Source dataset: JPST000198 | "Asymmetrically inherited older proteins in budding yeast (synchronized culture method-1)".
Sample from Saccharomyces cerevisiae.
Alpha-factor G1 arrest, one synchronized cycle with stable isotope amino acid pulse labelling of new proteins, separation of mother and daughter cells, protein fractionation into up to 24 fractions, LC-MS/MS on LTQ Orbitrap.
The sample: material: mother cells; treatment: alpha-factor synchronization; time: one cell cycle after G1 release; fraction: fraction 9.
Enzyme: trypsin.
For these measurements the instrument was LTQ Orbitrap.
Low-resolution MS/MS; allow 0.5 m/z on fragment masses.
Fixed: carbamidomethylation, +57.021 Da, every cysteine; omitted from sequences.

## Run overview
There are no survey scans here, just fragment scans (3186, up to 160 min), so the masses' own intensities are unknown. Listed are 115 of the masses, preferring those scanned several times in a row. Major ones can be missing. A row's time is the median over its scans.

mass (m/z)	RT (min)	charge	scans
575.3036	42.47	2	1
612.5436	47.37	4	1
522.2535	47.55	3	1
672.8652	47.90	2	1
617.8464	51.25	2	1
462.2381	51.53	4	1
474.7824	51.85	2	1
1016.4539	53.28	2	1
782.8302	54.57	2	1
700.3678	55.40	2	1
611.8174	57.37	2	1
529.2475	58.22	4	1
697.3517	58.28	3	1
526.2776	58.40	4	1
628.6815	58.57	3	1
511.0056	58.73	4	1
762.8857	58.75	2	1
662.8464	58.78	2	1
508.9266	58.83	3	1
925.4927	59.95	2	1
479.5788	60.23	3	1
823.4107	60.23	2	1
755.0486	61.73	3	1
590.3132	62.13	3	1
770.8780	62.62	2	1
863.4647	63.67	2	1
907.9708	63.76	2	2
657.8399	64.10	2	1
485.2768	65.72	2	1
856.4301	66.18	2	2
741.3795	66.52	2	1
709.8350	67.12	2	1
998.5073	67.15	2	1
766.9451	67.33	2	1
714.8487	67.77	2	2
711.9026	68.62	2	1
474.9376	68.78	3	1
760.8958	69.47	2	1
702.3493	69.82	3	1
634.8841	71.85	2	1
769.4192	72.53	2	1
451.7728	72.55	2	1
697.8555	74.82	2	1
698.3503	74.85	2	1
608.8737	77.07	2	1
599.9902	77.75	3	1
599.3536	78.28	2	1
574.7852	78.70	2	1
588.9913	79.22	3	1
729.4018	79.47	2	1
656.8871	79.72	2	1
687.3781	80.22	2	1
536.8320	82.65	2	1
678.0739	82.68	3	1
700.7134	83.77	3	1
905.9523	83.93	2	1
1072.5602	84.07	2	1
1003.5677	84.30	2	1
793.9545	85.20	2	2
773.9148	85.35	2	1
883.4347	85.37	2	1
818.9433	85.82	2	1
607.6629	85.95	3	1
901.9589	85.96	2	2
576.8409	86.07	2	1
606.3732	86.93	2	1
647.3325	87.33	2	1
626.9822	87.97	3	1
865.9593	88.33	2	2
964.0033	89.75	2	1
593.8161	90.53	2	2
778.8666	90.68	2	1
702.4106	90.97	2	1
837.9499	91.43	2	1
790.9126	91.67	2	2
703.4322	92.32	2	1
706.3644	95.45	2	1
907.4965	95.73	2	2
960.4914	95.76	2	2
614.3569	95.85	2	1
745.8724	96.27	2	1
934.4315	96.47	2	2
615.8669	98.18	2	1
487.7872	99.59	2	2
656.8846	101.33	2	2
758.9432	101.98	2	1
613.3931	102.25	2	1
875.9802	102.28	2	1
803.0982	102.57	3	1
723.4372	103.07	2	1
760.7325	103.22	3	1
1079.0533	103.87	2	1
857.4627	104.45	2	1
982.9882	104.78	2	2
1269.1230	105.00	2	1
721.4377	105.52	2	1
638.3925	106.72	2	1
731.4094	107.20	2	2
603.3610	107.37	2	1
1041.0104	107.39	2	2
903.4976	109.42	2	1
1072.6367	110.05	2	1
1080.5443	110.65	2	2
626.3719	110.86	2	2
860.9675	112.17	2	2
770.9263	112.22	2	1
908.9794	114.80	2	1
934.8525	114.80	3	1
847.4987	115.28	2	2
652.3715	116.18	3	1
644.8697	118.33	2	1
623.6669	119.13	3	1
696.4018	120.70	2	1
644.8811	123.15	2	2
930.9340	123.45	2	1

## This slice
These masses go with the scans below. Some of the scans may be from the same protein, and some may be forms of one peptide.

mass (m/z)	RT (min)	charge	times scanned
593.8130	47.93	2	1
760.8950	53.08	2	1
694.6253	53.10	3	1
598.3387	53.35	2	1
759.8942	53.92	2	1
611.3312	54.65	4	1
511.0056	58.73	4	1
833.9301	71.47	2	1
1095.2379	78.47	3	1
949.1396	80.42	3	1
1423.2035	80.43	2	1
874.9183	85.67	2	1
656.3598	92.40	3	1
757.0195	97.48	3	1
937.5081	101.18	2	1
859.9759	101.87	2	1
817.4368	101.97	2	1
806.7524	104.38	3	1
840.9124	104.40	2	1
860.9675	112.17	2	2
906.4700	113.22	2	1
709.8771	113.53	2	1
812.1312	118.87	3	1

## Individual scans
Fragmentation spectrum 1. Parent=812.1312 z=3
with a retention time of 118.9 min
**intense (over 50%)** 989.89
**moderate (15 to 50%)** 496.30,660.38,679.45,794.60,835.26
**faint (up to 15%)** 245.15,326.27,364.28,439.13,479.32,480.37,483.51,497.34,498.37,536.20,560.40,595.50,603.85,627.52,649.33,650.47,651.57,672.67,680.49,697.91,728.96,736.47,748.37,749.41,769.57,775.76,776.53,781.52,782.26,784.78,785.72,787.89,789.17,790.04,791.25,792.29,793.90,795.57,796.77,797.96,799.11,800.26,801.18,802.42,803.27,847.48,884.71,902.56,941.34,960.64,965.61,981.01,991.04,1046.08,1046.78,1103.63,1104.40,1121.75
Explained peaks: y19++ at 989.89; y19+++ at 660.38; y16++ at 835.26; y21++ at 1103.63; y17++ at 884.71; y15++ at 785.72; y20+++ at 697.91; y18++ at 941.34; y20++ at 1046.08; y12++ at 603.85; y14++ at 728.96; y5 at 627.52; b6-H2O at 649.33; b4-H2O at 439.13
Proposed peptide: EVDLPLVVILHGLAGGSHEPIIR
Posterior probability: 0.99

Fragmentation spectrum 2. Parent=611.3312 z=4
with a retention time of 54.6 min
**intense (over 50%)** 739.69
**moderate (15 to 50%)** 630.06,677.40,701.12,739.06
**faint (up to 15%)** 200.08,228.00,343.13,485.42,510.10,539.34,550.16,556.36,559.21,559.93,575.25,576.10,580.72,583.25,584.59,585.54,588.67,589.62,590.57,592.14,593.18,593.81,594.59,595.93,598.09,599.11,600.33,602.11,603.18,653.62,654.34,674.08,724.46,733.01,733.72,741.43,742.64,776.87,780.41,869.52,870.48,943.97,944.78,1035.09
Explained peaks: y22+++ at 739.06; y18+++ at 630.06; y20+++ at 677.40; y21+++ at 701.12; y19+++ at 653.62; y15-NH3++ at 780.41; y16+++ at 559.21; y6 at 602.11; y18++ at 943.97; y9 at 869.52; a2 at 200.08; b2 at 228.00; y9 13C at 870.48
Proposed peptide: NIDAAAPDVKPHDTKPIGEAAAIK
Posterior probability: 0.99

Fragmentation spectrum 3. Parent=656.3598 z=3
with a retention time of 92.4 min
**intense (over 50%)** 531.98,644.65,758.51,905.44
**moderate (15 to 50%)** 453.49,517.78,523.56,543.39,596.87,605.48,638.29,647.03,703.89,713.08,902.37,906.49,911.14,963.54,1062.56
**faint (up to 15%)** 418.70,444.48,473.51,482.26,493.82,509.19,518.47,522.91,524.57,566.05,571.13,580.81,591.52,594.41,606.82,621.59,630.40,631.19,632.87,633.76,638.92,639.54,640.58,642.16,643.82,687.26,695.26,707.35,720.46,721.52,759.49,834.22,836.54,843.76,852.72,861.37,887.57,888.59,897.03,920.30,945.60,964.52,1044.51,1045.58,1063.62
Explained peaks: y8 at 905.44; b9++ at 531.98; y7 at 758.51; b10++ at 605.48; y5 at 543.39; b16++ at 911.14; b12++ at 713.08; y8 13C at 906.49; y8++ at 453.49; b11-H2O++ at 647.03; b8 at 963.54; b9 at 1062.56; b12-H2O++ at 703.89; b9-H2O++ at 522.91; y8-H2O at 887.57; b8++ at 482.26; b8-H2O++ at 473.51; y7 13C at 759.49; y8-H2O 13C at 888.59; b8 13C at 964.52; b8-H2O at 945.60; b6 at 720.46; b9 13C at 1063.62; y9-H2O++ at 493.82
Proposed peptide: ENLHILNEVFTNPSIVK
Posterior probability: 0.99

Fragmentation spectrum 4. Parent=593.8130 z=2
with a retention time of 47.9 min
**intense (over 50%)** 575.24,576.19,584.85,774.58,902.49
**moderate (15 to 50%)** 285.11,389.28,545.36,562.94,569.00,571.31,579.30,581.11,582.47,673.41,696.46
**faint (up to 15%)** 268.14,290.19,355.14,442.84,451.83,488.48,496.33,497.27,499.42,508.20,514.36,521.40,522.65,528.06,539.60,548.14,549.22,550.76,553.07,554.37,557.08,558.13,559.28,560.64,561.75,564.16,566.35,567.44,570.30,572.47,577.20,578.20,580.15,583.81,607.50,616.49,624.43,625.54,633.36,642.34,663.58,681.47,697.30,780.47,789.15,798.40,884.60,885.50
Explained peaks: y9 at 902.49; parent-H2O++ at 584.85; y8 at 774.58; y5 at 545.36; y7 at 673.41; b3 at 285.11; b6 at 571.31; y3 at 389.28; y9++ at 451.83; y6 at 616.49; b7-H2O at 624.43; b6 13C at 572.47; b9-H2O at 780.47; b7 at 642.34; y2 at 290.19; b5 at 514.36; b6-NH3 at 554.37; b8-H2O at 681.47; b5-H2O at 496.33; b9 at 798.40; y4 at 488.48; b3-NH3 at 268.14; b7-H2O 13C at 625.54
Proposed peptide: NGIQTGAGVVDR
Posterior probability: 0.99

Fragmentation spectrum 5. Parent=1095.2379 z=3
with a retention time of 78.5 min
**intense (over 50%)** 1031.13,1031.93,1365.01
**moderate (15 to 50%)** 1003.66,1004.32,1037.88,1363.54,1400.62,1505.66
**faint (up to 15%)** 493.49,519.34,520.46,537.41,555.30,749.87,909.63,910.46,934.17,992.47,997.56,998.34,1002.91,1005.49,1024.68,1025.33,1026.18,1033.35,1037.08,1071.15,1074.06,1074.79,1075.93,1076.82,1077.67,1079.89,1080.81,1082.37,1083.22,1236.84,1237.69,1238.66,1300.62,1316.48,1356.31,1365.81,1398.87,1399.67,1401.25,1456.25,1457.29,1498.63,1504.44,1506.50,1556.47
Explained peaks: b22-H2O++ or y31-H2O+++ at 1031.93; y27++ at 1365.01; y30+++ at 1004.32; y31+++ at 1037.88; y30++ at 1505.66; y28++ at 1400.62; y14++ at 749.87
Proposed peptide: ATTPIAPGVESASQSISSTPTPVSTDTPLHTVK(+6.02)
Posterior probability: 0.90

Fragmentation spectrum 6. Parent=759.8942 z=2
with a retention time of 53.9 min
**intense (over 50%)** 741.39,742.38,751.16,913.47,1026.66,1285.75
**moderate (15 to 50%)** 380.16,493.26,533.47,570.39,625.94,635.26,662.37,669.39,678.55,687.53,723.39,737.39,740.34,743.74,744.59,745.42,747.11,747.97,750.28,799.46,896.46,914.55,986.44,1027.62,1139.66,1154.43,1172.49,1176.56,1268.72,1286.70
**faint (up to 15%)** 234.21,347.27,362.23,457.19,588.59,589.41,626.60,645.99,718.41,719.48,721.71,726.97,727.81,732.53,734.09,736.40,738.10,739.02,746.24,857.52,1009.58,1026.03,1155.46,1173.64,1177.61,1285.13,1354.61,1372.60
Explained peaks: y8 at 913.47; y9 at 1026.66; parent-H2O++ at 751.16; b11 at 1285.75; y7 at 799.46; b10 at 1172.49; y6 at 662.37; y10++ at 570.39; b11 13C at 1286.70; b8 at 986.44; y11 at 1268.72; y9 13C at 1027.62; y12++ at 678.55; y8-NH3 at 896.46; y10 at 1139.66; y5 at 533.47; b4 at 493.26; y8 13C at 914.55; b3 at 380.16; b3-H2O at 362.23; y3 at 347.27; y2 at 234.21; b10 13C at 1173.64; b7 at 857.52; b12-H2O at 1354.61; b12 at 1372.60; y9-NH3 at 1009.58
Proposed peptide: YSEIINHESVISK
Posterior probability: 0.99

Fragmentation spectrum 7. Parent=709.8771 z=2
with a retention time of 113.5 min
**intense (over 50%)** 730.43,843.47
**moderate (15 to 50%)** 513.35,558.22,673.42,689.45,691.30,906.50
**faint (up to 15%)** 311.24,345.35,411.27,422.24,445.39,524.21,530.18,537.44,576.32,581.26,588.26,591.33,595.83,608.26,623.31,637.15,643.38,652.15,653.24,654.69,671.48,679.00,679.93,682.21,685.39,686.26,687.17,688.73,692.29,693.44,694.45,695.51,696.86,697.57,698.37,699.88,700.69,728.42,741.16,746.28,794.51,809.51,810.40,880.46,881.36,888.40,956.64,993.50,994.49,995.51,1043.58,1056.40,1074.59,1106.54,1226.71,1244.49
Explained peaks: y7 at 730.43; y8 at 843.47; y5 at 513.35; y6 at 673.42; b6 at 689.45; b8 at 906.50; b5-H2O at 558.22; b7 at 746.28; b6-H2O at 671.48; b12 at 1244.49; b8-H2O at 888.40; parent-H2O++ at 700.69; y10 at 1043.58; b5 at 576.32; y11++ at 595.83; y9 at 956.64; b10 at 1074.59; b7-H2O at 728.42; y3 at 345.35; b4-H2O at 445.39; y8++ at 422.24; b12-H2O at 1226.71
Proposed peptide: DLFSILGCPAGLR
Posterior probability: 0.99

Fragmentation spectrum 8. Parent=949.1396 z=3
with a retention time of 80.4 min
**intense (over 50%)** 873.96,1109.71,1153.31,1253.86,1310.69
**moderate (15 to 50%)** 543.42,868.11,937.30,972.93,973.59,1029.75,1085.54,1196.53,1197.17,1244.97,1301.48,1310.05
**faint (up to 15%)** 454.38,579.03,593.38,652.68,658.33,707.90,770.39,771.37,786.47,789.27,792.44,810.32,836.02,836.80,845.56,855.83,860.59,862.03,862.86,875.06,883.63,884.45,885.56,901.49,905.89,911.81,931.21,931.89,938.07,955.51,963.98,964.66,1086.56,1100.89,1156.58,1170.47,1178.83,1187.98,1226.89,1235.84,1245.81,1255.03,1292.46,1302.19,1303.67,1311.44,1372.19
Explained peaks: y23++ at 1253.86; y21++ at 1153.31; y24+++ at 873.96; y20++ at 1109.71; y24++ at 1310.05; y18++ or b18++ at 972.93; y10 at 1085.54; y22++ at 1196.53; y19++ at 1029.75; y10++ at 543.42; y23-H2O++ or y23-NH3++ at 1244.97; y24-H2O++ or y24-NH3++ at 1301.48; y11 at 1156.58; y22-H2O++ or y22-NH3++ at 1187.98; b8-NH3 or y8-NH3 at 884.45; y10 13C at 1086.56; b7-NH3 at 771.37; b15++ at 845.56; y12 at 1303.67; y7 at 786.47; b7-H2O at 770.39; b4 at 454.38; y15++ at 810.32
Proposed peptide: IILNSSCLPVESTQFAPSDSNSHTLK
Posterior probability: 0.99

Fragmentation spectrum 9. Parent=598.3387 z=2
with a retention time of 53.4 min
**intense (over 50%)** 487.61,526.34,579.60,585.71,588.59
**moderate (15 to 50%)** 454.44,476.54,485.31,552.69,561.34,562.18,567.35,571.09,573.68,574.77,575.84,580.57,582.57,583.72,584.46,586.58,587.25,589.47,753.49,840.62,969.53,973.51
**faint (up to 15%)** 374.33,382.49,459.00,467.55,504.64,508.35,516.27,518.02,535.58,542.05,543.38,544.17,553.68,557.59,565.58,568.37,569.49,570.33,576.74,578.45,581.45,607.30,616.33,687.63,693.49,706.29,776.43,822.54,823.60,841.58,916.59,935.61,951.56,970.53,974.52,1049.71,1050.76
Explained peaks: y8 at 969.53; y6 at 753.49; y7 at 840.62; y8++ or y4-H2O at 485.31; b7 at 822.54; y9++ at 542.05; y5 at 616.33; b6 at 693.49; b9 at 1049.71; b8 at 935.61; y7 13C at 841.58; y8 13C at 970.53; y8-H2O at 951.56; y3 at 374.33; b9 13C at 1050.76
Proposed peptide: LIESHLELNK
Posterior probability: 0.99

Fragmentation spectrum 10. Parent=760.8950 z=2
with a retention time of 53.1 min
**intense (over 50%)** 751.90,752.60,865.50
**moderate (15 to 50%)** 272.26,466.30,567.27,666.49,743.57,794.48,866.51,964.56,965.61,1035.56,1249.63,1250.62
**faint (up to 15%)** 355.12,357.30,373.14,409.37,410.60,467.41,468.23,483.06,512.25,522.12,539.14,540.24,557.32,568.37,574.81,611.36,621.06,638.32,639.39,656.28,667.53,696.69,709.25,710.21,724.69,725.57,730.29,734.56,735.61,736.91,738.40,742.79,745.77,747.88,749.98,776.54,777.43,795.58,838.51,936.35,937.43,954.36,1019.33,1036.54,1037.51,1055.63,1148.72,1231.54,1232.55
Explained peaks: parent-H2O++ at 751.90; y8 at 865.50; y9 at 964.56; y5 at 567.27; y7 at 794.48; b12 at 1249.63; y8 13C at 866.51; y10 at 1035.56; y2 at 272.26; y4 at 466.30; y6 at 666.49; y9 13C at 965.61; b12 13C at 1250.62; y10 13C at 1036.54; b6-NH3 at 639.39; b5-H2O at 539.14; y3 at 409.37; y7 13C at 795.58; b6-H2O at 638.32; y6 13C at 667.53; y5 13C at 568.37; b4-H2O at 468.23; b10 at 1055.63; y11 at 1148.72; b3-H2O at 355.12; b5 at 557.32; y4 13C at 467.41; b6 at 656.28; b8-NH3 at 838.51; y7-NH3 at 777.43; y7-H2O at 776.54; b3 at 373.14
Proposed peptide: ENELAVAQVTGHPR
Posterior probability: 0.99

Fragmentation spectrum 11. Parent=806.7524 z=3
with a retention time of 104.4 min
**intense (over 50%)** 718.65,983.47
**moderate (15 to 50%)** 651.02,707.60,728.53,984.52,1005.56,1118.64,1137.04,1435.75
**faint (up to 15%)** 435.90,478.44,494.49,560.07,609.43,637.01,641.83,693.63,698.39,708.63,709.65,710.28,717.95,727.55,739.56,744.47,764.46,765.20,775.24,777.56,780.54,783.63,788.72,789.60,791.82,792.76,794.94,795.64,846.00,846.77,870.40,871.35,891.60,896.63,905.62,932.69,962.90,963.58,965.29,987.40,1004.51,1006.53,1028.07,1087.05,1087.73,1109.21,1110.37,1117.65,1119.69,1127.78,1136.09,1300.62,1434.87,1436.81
Explained peaks: b20++ at 1137.04; y11++ at 651.02; b10 at 1118.64; y11-H2O++ at 641.83; y7 at 870.40; b9-NH3 at 987.40; b17++ at 962.90; b10 13C at 1119.69; y4 at 494.49; y7++ at 435.90; y7 13C at 871.35
Proposed peptide: SEGHLKHQSNSITEFTKSFLK
Posterior probability: 0.90

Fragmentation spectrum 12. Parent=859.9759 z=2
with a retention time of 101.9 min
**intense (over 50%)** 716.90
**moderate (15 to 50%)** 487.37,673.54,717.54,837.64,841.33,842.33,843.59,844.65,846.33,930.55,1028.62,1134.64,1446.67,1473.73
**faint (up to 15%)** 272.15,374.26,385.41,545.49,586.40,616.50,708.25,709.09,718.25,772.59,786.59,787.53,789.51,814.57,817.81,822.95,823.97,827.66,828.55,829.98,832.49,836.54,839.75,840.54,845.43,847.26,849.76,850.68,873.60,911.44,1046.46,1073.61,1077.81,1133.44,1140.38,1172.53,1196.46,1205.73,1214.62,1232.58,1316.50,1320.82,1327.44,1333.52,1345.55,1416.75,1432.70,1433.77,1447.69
Explained peaks: y6 at 673.54; y9 at 930.55; y4 at 487.37; y11 at 1134.64; b15 at 1473.73; b9 at 846.33; b11-H2O at 1028.62; b9-H2O at 828.55; y5 at 586.40; a3 at 272.15; y7 at 786.59; y10 at 1077.81; b11 at 1046.46; b14 at 1345.55; y13 at 1320.82; y8 at 873.60; b13-H2O at 1214.62; b13 at 1232.58; y3 at 374.26; b8 at 789.51; y12 at 1205.73; b12 at 1133.44; y7 13C at 787.53
Proposed peptide: VSIVDAGFGSISVLQAR
Posterior probability: 0.99

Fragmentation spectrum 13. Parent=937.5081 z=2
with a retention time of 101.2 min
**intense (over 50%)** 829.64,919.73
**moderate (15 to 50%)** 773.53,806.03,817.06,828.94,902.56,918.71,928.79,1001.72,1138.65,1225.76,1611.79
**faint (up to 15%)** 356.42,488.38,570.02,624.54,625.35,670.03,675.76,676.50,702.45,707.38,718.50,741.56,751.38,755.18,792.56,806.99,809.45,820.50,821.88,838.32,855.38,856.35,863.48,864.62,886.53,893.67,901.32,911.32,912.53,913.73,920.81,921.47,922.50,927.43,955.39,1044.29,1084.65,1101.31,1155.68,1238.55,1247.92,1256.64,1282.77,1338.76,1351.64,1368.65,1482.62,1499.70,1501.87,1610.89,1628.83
Explained peaks: y11 at 1225.76; parent-H2O++ at 928.79; y10 at 1138.65; y8 at 902.56; y9 at 1001.72; b14-NH3 at 1611.79; y14++ at 817.06; y7 at 773.53; y13++ at 751.38; y12 at 1338.76; b14-H2O at 1610.89; b7-NH3 at 856.35; b7-H2O at 855.38; y6 at 702.45; b9-NH3 at 1084.65; b14 at 1628.83; y13 at 1501.87; b6-H2O at 718.50; y12++ at 670.03; b10-NH3 at 1155.68; b11-NH3 at 1256.64; b13 at 1499.70; y4 at 488.38; y10++ at 570.02; b12-H2O at 1368.65
Proposed peptide: QLMYLSHVEATILEVK
Posterior probability: 0.99

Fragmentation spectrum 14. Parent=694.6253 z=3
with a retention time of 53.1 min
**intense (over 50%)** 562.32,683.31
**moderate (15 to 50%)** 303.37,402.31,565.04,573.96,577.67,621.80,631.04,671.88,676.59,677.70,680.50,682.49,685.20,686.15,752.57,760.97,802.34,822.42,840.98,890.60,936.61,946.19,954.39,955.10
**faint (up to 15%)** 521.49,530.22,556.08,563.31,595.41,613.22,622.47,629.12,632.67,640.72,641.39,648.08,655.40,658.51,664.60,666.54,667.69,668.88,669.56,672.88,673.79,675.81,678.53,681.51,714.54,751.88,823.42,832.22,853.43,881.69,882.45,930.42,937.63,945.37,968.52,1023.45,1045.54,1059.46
Explained peaks: y4 at 562.32; b13++ at 760.97; b15++ at 890.60; b16++ at 954.39; y6 at 822.42; b11++ at 631.04; b10++ at 573.96; b14++ at 840.98; y3 at 402.31; b7 at 802.34; y2 at 303.37; b6 at 655.40; b9 at 1059.46; y6 13C at 823.42; b8 at 930.42; b9++ at 530.22; y4 13C at 563.31; y8 at 1023.45; b9-H2O++ at 521.49; b13-H2O++ at 751.88; y11++ at 714.54
Proposed peptide: SGNCHVFQESNEMCVQR
Posterior probability: 0.99

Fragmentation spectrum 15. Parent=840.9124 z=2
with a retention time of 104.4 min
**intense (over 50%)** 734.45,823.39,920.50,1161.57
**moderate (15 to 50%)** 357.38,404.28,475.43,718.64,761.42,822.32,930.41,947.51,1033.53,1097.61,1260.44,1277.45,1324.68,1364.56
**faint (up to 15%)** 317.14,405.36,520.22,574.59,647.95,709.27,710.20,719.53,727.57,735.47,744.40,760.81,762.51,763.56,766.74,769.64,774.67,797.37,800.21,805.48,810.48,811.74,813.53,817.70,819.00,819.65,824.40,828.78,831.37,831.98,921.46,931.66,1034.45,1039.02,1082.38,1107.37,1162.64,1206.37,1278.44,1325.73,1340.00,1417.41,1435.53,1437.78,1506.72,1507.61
Explained peaks: y8 at 920.50; y7 at 734.45; y10 at 1161.57; b10 at 1277.45; y4 at 404.28; y11 at 1324.68; y9 at 1033.53; b6 at 761.42; b7 at 947.51; y5 at 475.43; b3 at 357.38; b11 at 1364.56; b7-NH3 at 930.41; y6 at 574.59; b9 at 1206.37; b12 at 1435.53; y8 13C at 921.46; b6-NH3 at 744.40; b13 at 1506.72; parent-H2O++ at 831.98; y10 13C at 1162.64; y11 13C at 1325.73; y3 at 317.14; b4 at 520.22; y9 13C at 1034.45; b8 at 1107.37; y4 13C at 405.36; b10 13C at 1278.44; y12 at 1437.78; b13 13C at 1507.61; y7 13C at 735.47; b6 13C at 762.51
Proposed peptide: NELYQLWCVASAAR
Posterior probability: 0.99

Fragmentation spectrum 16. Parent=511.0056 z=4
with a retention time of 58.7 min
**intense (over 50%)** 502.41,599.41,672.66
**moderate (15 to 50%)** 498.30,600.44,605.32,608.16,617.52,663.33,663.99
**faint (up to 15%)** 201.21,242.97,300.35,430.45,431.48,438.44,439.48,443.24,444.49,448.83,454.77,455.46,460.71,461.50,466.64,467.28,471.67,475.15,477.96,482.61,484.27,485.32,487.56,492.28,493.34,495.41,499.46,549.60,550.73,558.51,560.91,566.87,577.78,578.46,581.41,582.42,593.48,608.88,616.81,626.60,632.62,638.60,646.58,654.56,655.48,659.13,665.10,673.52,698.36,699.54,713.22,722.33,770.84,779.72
Explained peaks: y5 at 599.41; b11++ at 672.66; y15+++ at 605.32; y5 13C at 600.44; b10++ at 608.16; b11-H2O++ at 663.33; y4 at 484.27; y4-NH3 at 467.28; y6 at 698.36; y6 13C at 699.54; y4 13C at 485.32
Proposed peptide: DLDKYDHTINQVDSLHK
Posterior probability: 0.99

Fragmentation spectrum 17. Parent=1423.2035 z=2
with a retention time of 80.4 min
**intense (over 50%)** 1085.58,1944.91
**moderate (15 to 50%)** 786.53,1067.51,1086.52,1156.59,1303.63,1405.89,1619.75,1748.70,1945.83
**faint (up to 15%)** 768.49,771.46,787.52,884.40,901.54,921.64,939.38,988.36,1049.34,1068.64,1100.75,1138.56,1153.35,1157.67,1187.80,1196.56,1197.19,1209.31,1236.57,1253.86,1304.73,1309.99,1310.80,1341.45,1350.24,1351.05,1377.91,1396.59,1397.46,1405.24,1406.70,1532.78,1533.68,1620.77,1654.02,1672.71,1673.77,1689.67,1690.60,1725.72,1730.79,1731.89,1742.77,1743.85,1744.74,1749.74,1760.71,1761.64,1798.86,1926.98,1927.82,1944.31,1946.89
Same neutral mass as scan 8, in a different charge state and at about the same time. The peaks in common include that scan's y7, y10, y11, y12, y22++ and y24++.
Explained peaks: y10 at 1085.58; y18 at 1944.91; y11 at 1156.59; y18 13C at 1945.83; y10 13C at 1086.52; y15 at 1619.75; y7 at 786.53; y12 at 1303.63; y16 at 1748.70; y10-H2O at 1067.51; y18-NH3 or b18-NH3 at 1927.82; y15 13C at 1620.77; y11 13C at 1157.67; b8-NH3 or y8-NH3 at 884.40; b16-NH3 at 1743.85; b13-H2O at 1396.59; y24++ at 1309.99; b18-H2O at 1926.98; b16-H2O at 1742.77; y10-H2O 13C at 1068.64; y16 13C at 1749.74; b13-H2O 13C at 1397.46; y14 at 1532.78; y12 13C at 1304.73; b7-NH3 at 771.46; y11-H2O at 1138.56; y16-H2O at 1730.79; y7 13C at 787.52; b15-NH3 at 1672.71; y22++ at 1196.56; y16-H2O 13C at 1731.89; y9 at 988.36; y14 13C at 1533.68; b15-NH3 13C at 1673.77; b16-NH3 13C at 1744.74
Proposed peptide: IILNSSCLPVESTQFAPSDSNSHTLK
Posterior probability: 0.99

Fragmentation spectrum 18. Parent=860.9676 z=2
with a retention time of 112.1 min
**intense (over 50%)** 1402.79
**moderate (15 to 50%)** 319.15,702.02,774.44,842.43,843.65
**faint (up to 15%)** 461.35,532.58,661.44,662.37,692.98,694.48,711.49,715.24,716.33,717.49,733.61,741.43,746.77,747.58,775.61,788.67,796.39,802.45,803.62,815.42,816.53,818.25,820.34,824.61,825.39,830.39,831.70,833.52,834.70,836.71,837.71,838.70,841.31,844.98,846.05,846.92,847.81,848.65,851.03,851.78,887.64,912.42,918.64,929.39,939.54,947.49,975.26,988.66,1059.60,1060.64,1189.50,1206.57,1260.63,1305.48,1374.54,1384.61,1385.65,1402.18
Explained peaks: y13 at 1402.79; y13++ at 702.02; y7 at 774.44; b3 at 319.15; y10 at 1059.60; y11 at 1206.57; y9 at 988.66; y6 at 661.44; b9 at 947.49; y8 at 887.64; b8-H2O at 816.53; b12 at 1260.63; b7-NH3 at 716.33; y4 at 461.35; b6 at 662.37
Proposed peptide: NGFPVFATIIEANSIK
Posterior probability: 0.99

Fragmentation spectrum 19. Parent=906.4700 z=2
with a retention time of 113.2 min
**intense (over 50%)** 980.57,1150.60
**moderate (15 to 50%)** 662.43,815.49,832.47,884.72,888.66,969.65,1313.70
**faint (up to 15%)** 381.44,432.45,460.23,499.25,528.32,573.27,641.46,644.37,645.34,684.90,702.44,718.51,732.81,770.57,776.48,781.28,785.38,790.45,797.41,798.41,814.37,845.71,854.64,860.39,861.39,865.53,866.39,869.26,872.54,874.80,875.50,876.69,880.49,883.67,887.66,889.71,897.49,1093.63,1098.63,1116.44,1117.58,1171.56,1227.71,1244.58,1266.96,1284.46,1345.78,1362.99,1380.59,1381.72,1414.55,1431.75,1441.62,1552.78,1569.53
Explained peaks: y8 at 980.57; y10 at 1150.60; y11 at 1313.70; b7-NH3 at 815.49; b7 at 832.47; b5 at 662.43; y12 at 1441.62; y4 at 528.32; y13-H2O++ at 776.48; y7 at 883.67; b11 at 1284.46; y9 at 1093.63; y5 at 641.46; b7-H2O at 814.37; y7-H2O at 865.53; b12 at 1431.75; y6 at 770.57; b5-NH3 at 645.34; b10 at 1171.56; y13-NH3 at 1552.78; parent-H2O++ at 897.49; b4 at 499.25; y7-H2O 13C at 866.39; b6-NH3 at 702.44; b5-H2O at 644.37
Proposed peptide: NQQQYGLPLEIFSFK
Posterior probability: 0.99

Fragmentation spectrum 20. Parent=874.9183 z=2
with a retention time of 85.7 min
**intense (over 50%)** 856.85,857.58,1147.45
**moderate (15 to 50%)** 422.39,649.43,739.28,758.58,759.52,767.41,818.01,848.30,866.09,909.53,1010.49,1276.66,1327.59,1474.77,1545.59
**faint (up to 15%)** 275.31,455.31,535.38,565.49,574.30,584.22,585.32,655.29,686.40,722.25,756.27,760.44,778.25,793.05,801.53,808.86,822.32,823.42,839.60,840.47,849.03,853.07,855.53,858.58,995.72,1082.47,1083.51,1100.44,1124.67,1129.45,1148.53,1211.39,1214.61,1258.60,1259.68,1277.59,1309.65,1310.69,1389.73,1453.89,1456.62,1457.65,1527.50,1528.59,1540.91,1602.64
Explained peaks: y10 at 1147.45; y11 at 1276.66; y9 at 1010.49; parent-H2O++ at 866.09; y14++ at 767.41; b12 at 1327.59; b14 at 1545.59; y4 at 422.39; y8 at 909.53; b7 at 739.28; y6 at 649.43; y15++ at 818.01; b13 at 1474.77; y14-H2O++ at 758.58; y7 at 778.25; b10 at 1100.44; y11-H2O at 1258.60; b8 at 840.47; b12-NH3 at 1310.69; b11 at 1214.61; b15 at 1602.64; y3 at 275.31; y10-H2O at 1129.45; b14-NH3 at 1528.59; y11 13C at 1277.59; b6-H2O at 584.22; b10-H2O at 1082.47; b13-NH3 at 1457.65; y12 at 1389.73; b12-H2O at 1309.65; y10-H2O++ at 565.49; b8-H2O at 822.32; y10 13C at 1148.53; y5 at 535.38; b13-H2O at 1456.62; y12-H2O++ at 686.40; b7-NH3 at 722.25
Proposed peptide: NTGSIEHTMENIFAGK
Posterior probability: 0.99

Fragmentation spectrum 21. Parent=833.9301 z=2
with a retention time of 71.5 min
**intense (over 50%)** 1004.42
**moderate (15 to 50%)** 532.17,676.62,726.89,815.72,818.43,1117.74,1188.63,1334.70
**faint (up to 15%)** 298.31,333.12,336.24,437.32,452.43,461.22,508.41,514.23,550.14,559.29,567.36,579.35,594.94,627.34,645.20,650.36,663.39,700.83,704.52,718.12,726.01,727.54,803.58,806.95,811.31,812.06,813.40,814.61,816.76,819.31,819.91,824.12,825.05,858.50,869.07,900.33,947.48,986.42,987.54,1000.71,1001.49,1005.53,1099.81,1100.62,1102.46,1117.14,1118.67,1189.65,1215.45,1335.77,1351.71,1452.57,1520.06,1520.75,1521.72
Explained peaks: y8 at 1004.42; y12++ at 726.89; y9 at 1117.74; y6 at 818.43; y10 at 1188.63; y11-NH3 at 1334.70; b5-H2O at 532.17; y11++ at 676.62; b11 at 1215.45; y8 13C at 1005.53; parent-H2O++ at 825.05; y7 at 947.48; b6-H2O at 645.20; y11 at 1351.71; b10 at 1100.62; y12 at 1452.57; y8-NH3 at 987.54; y4 at 567.36; y9 13C at 1118.67; y5 at 704.52; y3 at 452.43; y10++ at 594.94; y6 13C at 819.31; y9++ at 559.29; y8-H2O at 986.42; y10 13C at 1189.65; b6 at 663.39; b3-H2O at 298.31; b4-H2O at 461.22; y11-NH3 13C at 1335.77
Proposed peptide: TITYAIGENHDLWK(+6.02)
Posterior probability: 0.99

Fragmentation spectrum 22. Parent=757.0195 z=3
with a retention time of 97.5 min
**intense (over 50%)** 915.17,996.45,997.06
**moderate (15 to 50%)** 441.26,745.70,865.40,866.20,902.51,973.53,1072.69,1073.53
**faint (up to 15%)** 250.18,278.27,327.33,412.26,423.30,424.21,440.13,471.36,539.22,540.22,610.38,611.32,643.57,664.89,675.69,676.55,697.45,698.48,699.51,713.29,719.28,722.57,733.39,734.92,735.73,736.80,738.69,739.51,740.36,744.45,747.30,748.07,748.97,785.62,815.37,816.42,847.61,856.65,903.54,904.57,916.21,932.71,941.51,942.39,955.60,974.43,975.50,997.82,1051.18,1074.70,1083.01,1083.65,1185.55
Explained peaks: y16++ at 996.45; y15++ at 915.17; y14++ at 865.40; b3 at 441.26; a7 at 902.51; y8 at 941.51; y15+++ at 610.38; b6 at 815.37; y13++ at 785.62; a2 at 250.18; b2 at 278.27; b3-NH3 at 424.21; y8 13C at 942.39
Proposed peptide: NYYVCDDLWVPICSISHK
Posterior probability: 0.90

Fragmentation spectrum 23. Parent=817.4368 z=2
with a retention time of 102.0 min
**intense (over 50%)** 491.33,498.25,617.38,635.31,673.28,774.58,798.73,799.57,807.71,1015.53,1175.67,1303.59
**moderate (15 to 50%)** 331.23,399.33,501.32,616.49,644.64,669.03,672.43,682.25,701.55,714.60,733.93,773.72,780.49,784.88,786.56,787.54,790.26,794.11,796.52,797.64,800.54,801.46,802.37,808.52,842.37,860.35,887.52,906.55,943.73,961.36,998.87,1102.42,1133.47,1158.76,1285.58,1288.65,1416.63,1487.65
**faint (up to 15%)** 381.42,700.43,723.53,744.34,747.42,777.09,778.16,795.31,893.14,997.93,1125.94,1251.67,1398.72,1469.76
Explained peaks: y8 at 774.58; y7 at 673.28; y11 at 1175.67; y10 at 1015.53; b12 at 1303.59; y9 at 887.52; y5 at 501.32; b14 at 1487.65; y12 at 1288.65; b13 at 1416.63; b12-H2O at 1285.58; b10 at 1133.47; b7 at 860.35; b7-H2O at 842.37; y13++ at 701.55; b8 at 961.36; y3 at 331.23; b13-H2O at 1398.72; b14-H2O at 1469.76; b6 at 747.42
Proposed peptide: MTILCQLTGDGILAK
Posterior probability: 0.99

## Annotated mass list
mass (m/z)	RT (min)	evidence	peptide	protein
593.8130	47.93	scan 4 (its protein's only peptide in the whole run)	NGIQTGAGVVDR	DUT1 (rests on one peptide)
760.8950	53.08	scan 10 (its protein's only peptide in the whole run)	ENELAVAQVTGHPR	LYS2 (rests on one peptide)
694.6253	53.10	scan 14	SGNCHVFQESNEMCVQR	TRM12
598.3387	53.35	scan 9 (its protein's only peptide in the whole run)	LIESHLELNK	AAT1 (rests on one peptide)
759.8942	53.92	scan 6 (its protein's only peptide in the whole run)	YSEIINHESVISK	BRE1 (rests on one peptide)
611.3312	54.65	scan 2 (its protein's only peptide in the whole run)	NIDAAAPDVKPHDTKPIGEAAAIK	YLH47 (rests on one peptide)
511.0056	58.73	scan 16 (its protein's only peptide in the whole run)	DLDKYDHTINQVDSLHK	SSO1 (rests on one peptide)
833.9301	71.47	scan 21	TITYAIGENHDLWK(+6.02)	DCS1
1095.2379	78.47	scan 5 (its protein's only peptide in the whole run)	ATTPIAPGVESASQSISSTPTPVSTDTPLHTVK(+6.02)	NOT5 (rests on one peptide)
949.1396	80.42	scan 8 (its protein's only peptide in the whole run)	IILNSSCLPVESTQFAPSDSNSHTLK	SEC21 (rests on one peptide)
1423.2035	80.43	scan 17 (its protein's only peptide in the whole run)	IILNSSCLPVESTQFAPSDSNSHTLK	SEC21 (rests on one peptide)
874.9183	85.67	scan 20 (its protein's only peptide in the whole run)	NTGSIEHTMENIFAGK	CUE4 (rests on one peptide)
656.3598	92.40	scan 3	ENLHILNEVFTNPSIVK	RRP6
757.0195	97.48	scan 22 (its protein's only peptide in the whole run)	NYYVCDDLWVPICSISHK	YMR178W (rests on one peptide)
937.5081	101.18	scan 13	QLMYLSHVEATILEVK	FUN12
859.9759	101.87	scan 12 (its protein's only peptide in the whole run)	VSIVDAGFGSISVLQAR	NMA111 (rests on one peptide)
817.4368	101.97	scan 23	MTILCQLTGDGILAK	SPA2
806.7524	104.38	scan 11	SEGHLKHQSNSITEFTKSFLK	TRM12
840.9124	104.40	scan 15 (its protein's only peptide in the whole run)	NELYQLWCVASAAR	YBR230W-A (rests on one peptide)
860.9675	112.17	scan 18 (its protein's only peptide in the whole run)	NGFPVFATIIEANSIK	MCM2 (rests on one peptide)
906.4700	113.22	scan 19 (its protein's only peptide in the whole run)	NQQQYGLPLEIFSFK	NCS6 (rests on one peptide)
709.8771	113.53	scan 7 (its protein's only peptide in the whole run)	DLFSILGCPAGLR	FDC1 (rests on one peptide)
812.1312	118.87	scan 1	EVDLPLVVILHGLAGGSHEPIIR	EHT1

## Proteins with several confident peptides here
- Scans 11 and 14: 2 peptides of tRNA wybutosine-synthesizing protein 2 (TRM12, Q04235). These scans cover residues 78-98 and 326-342 of its 462 residues.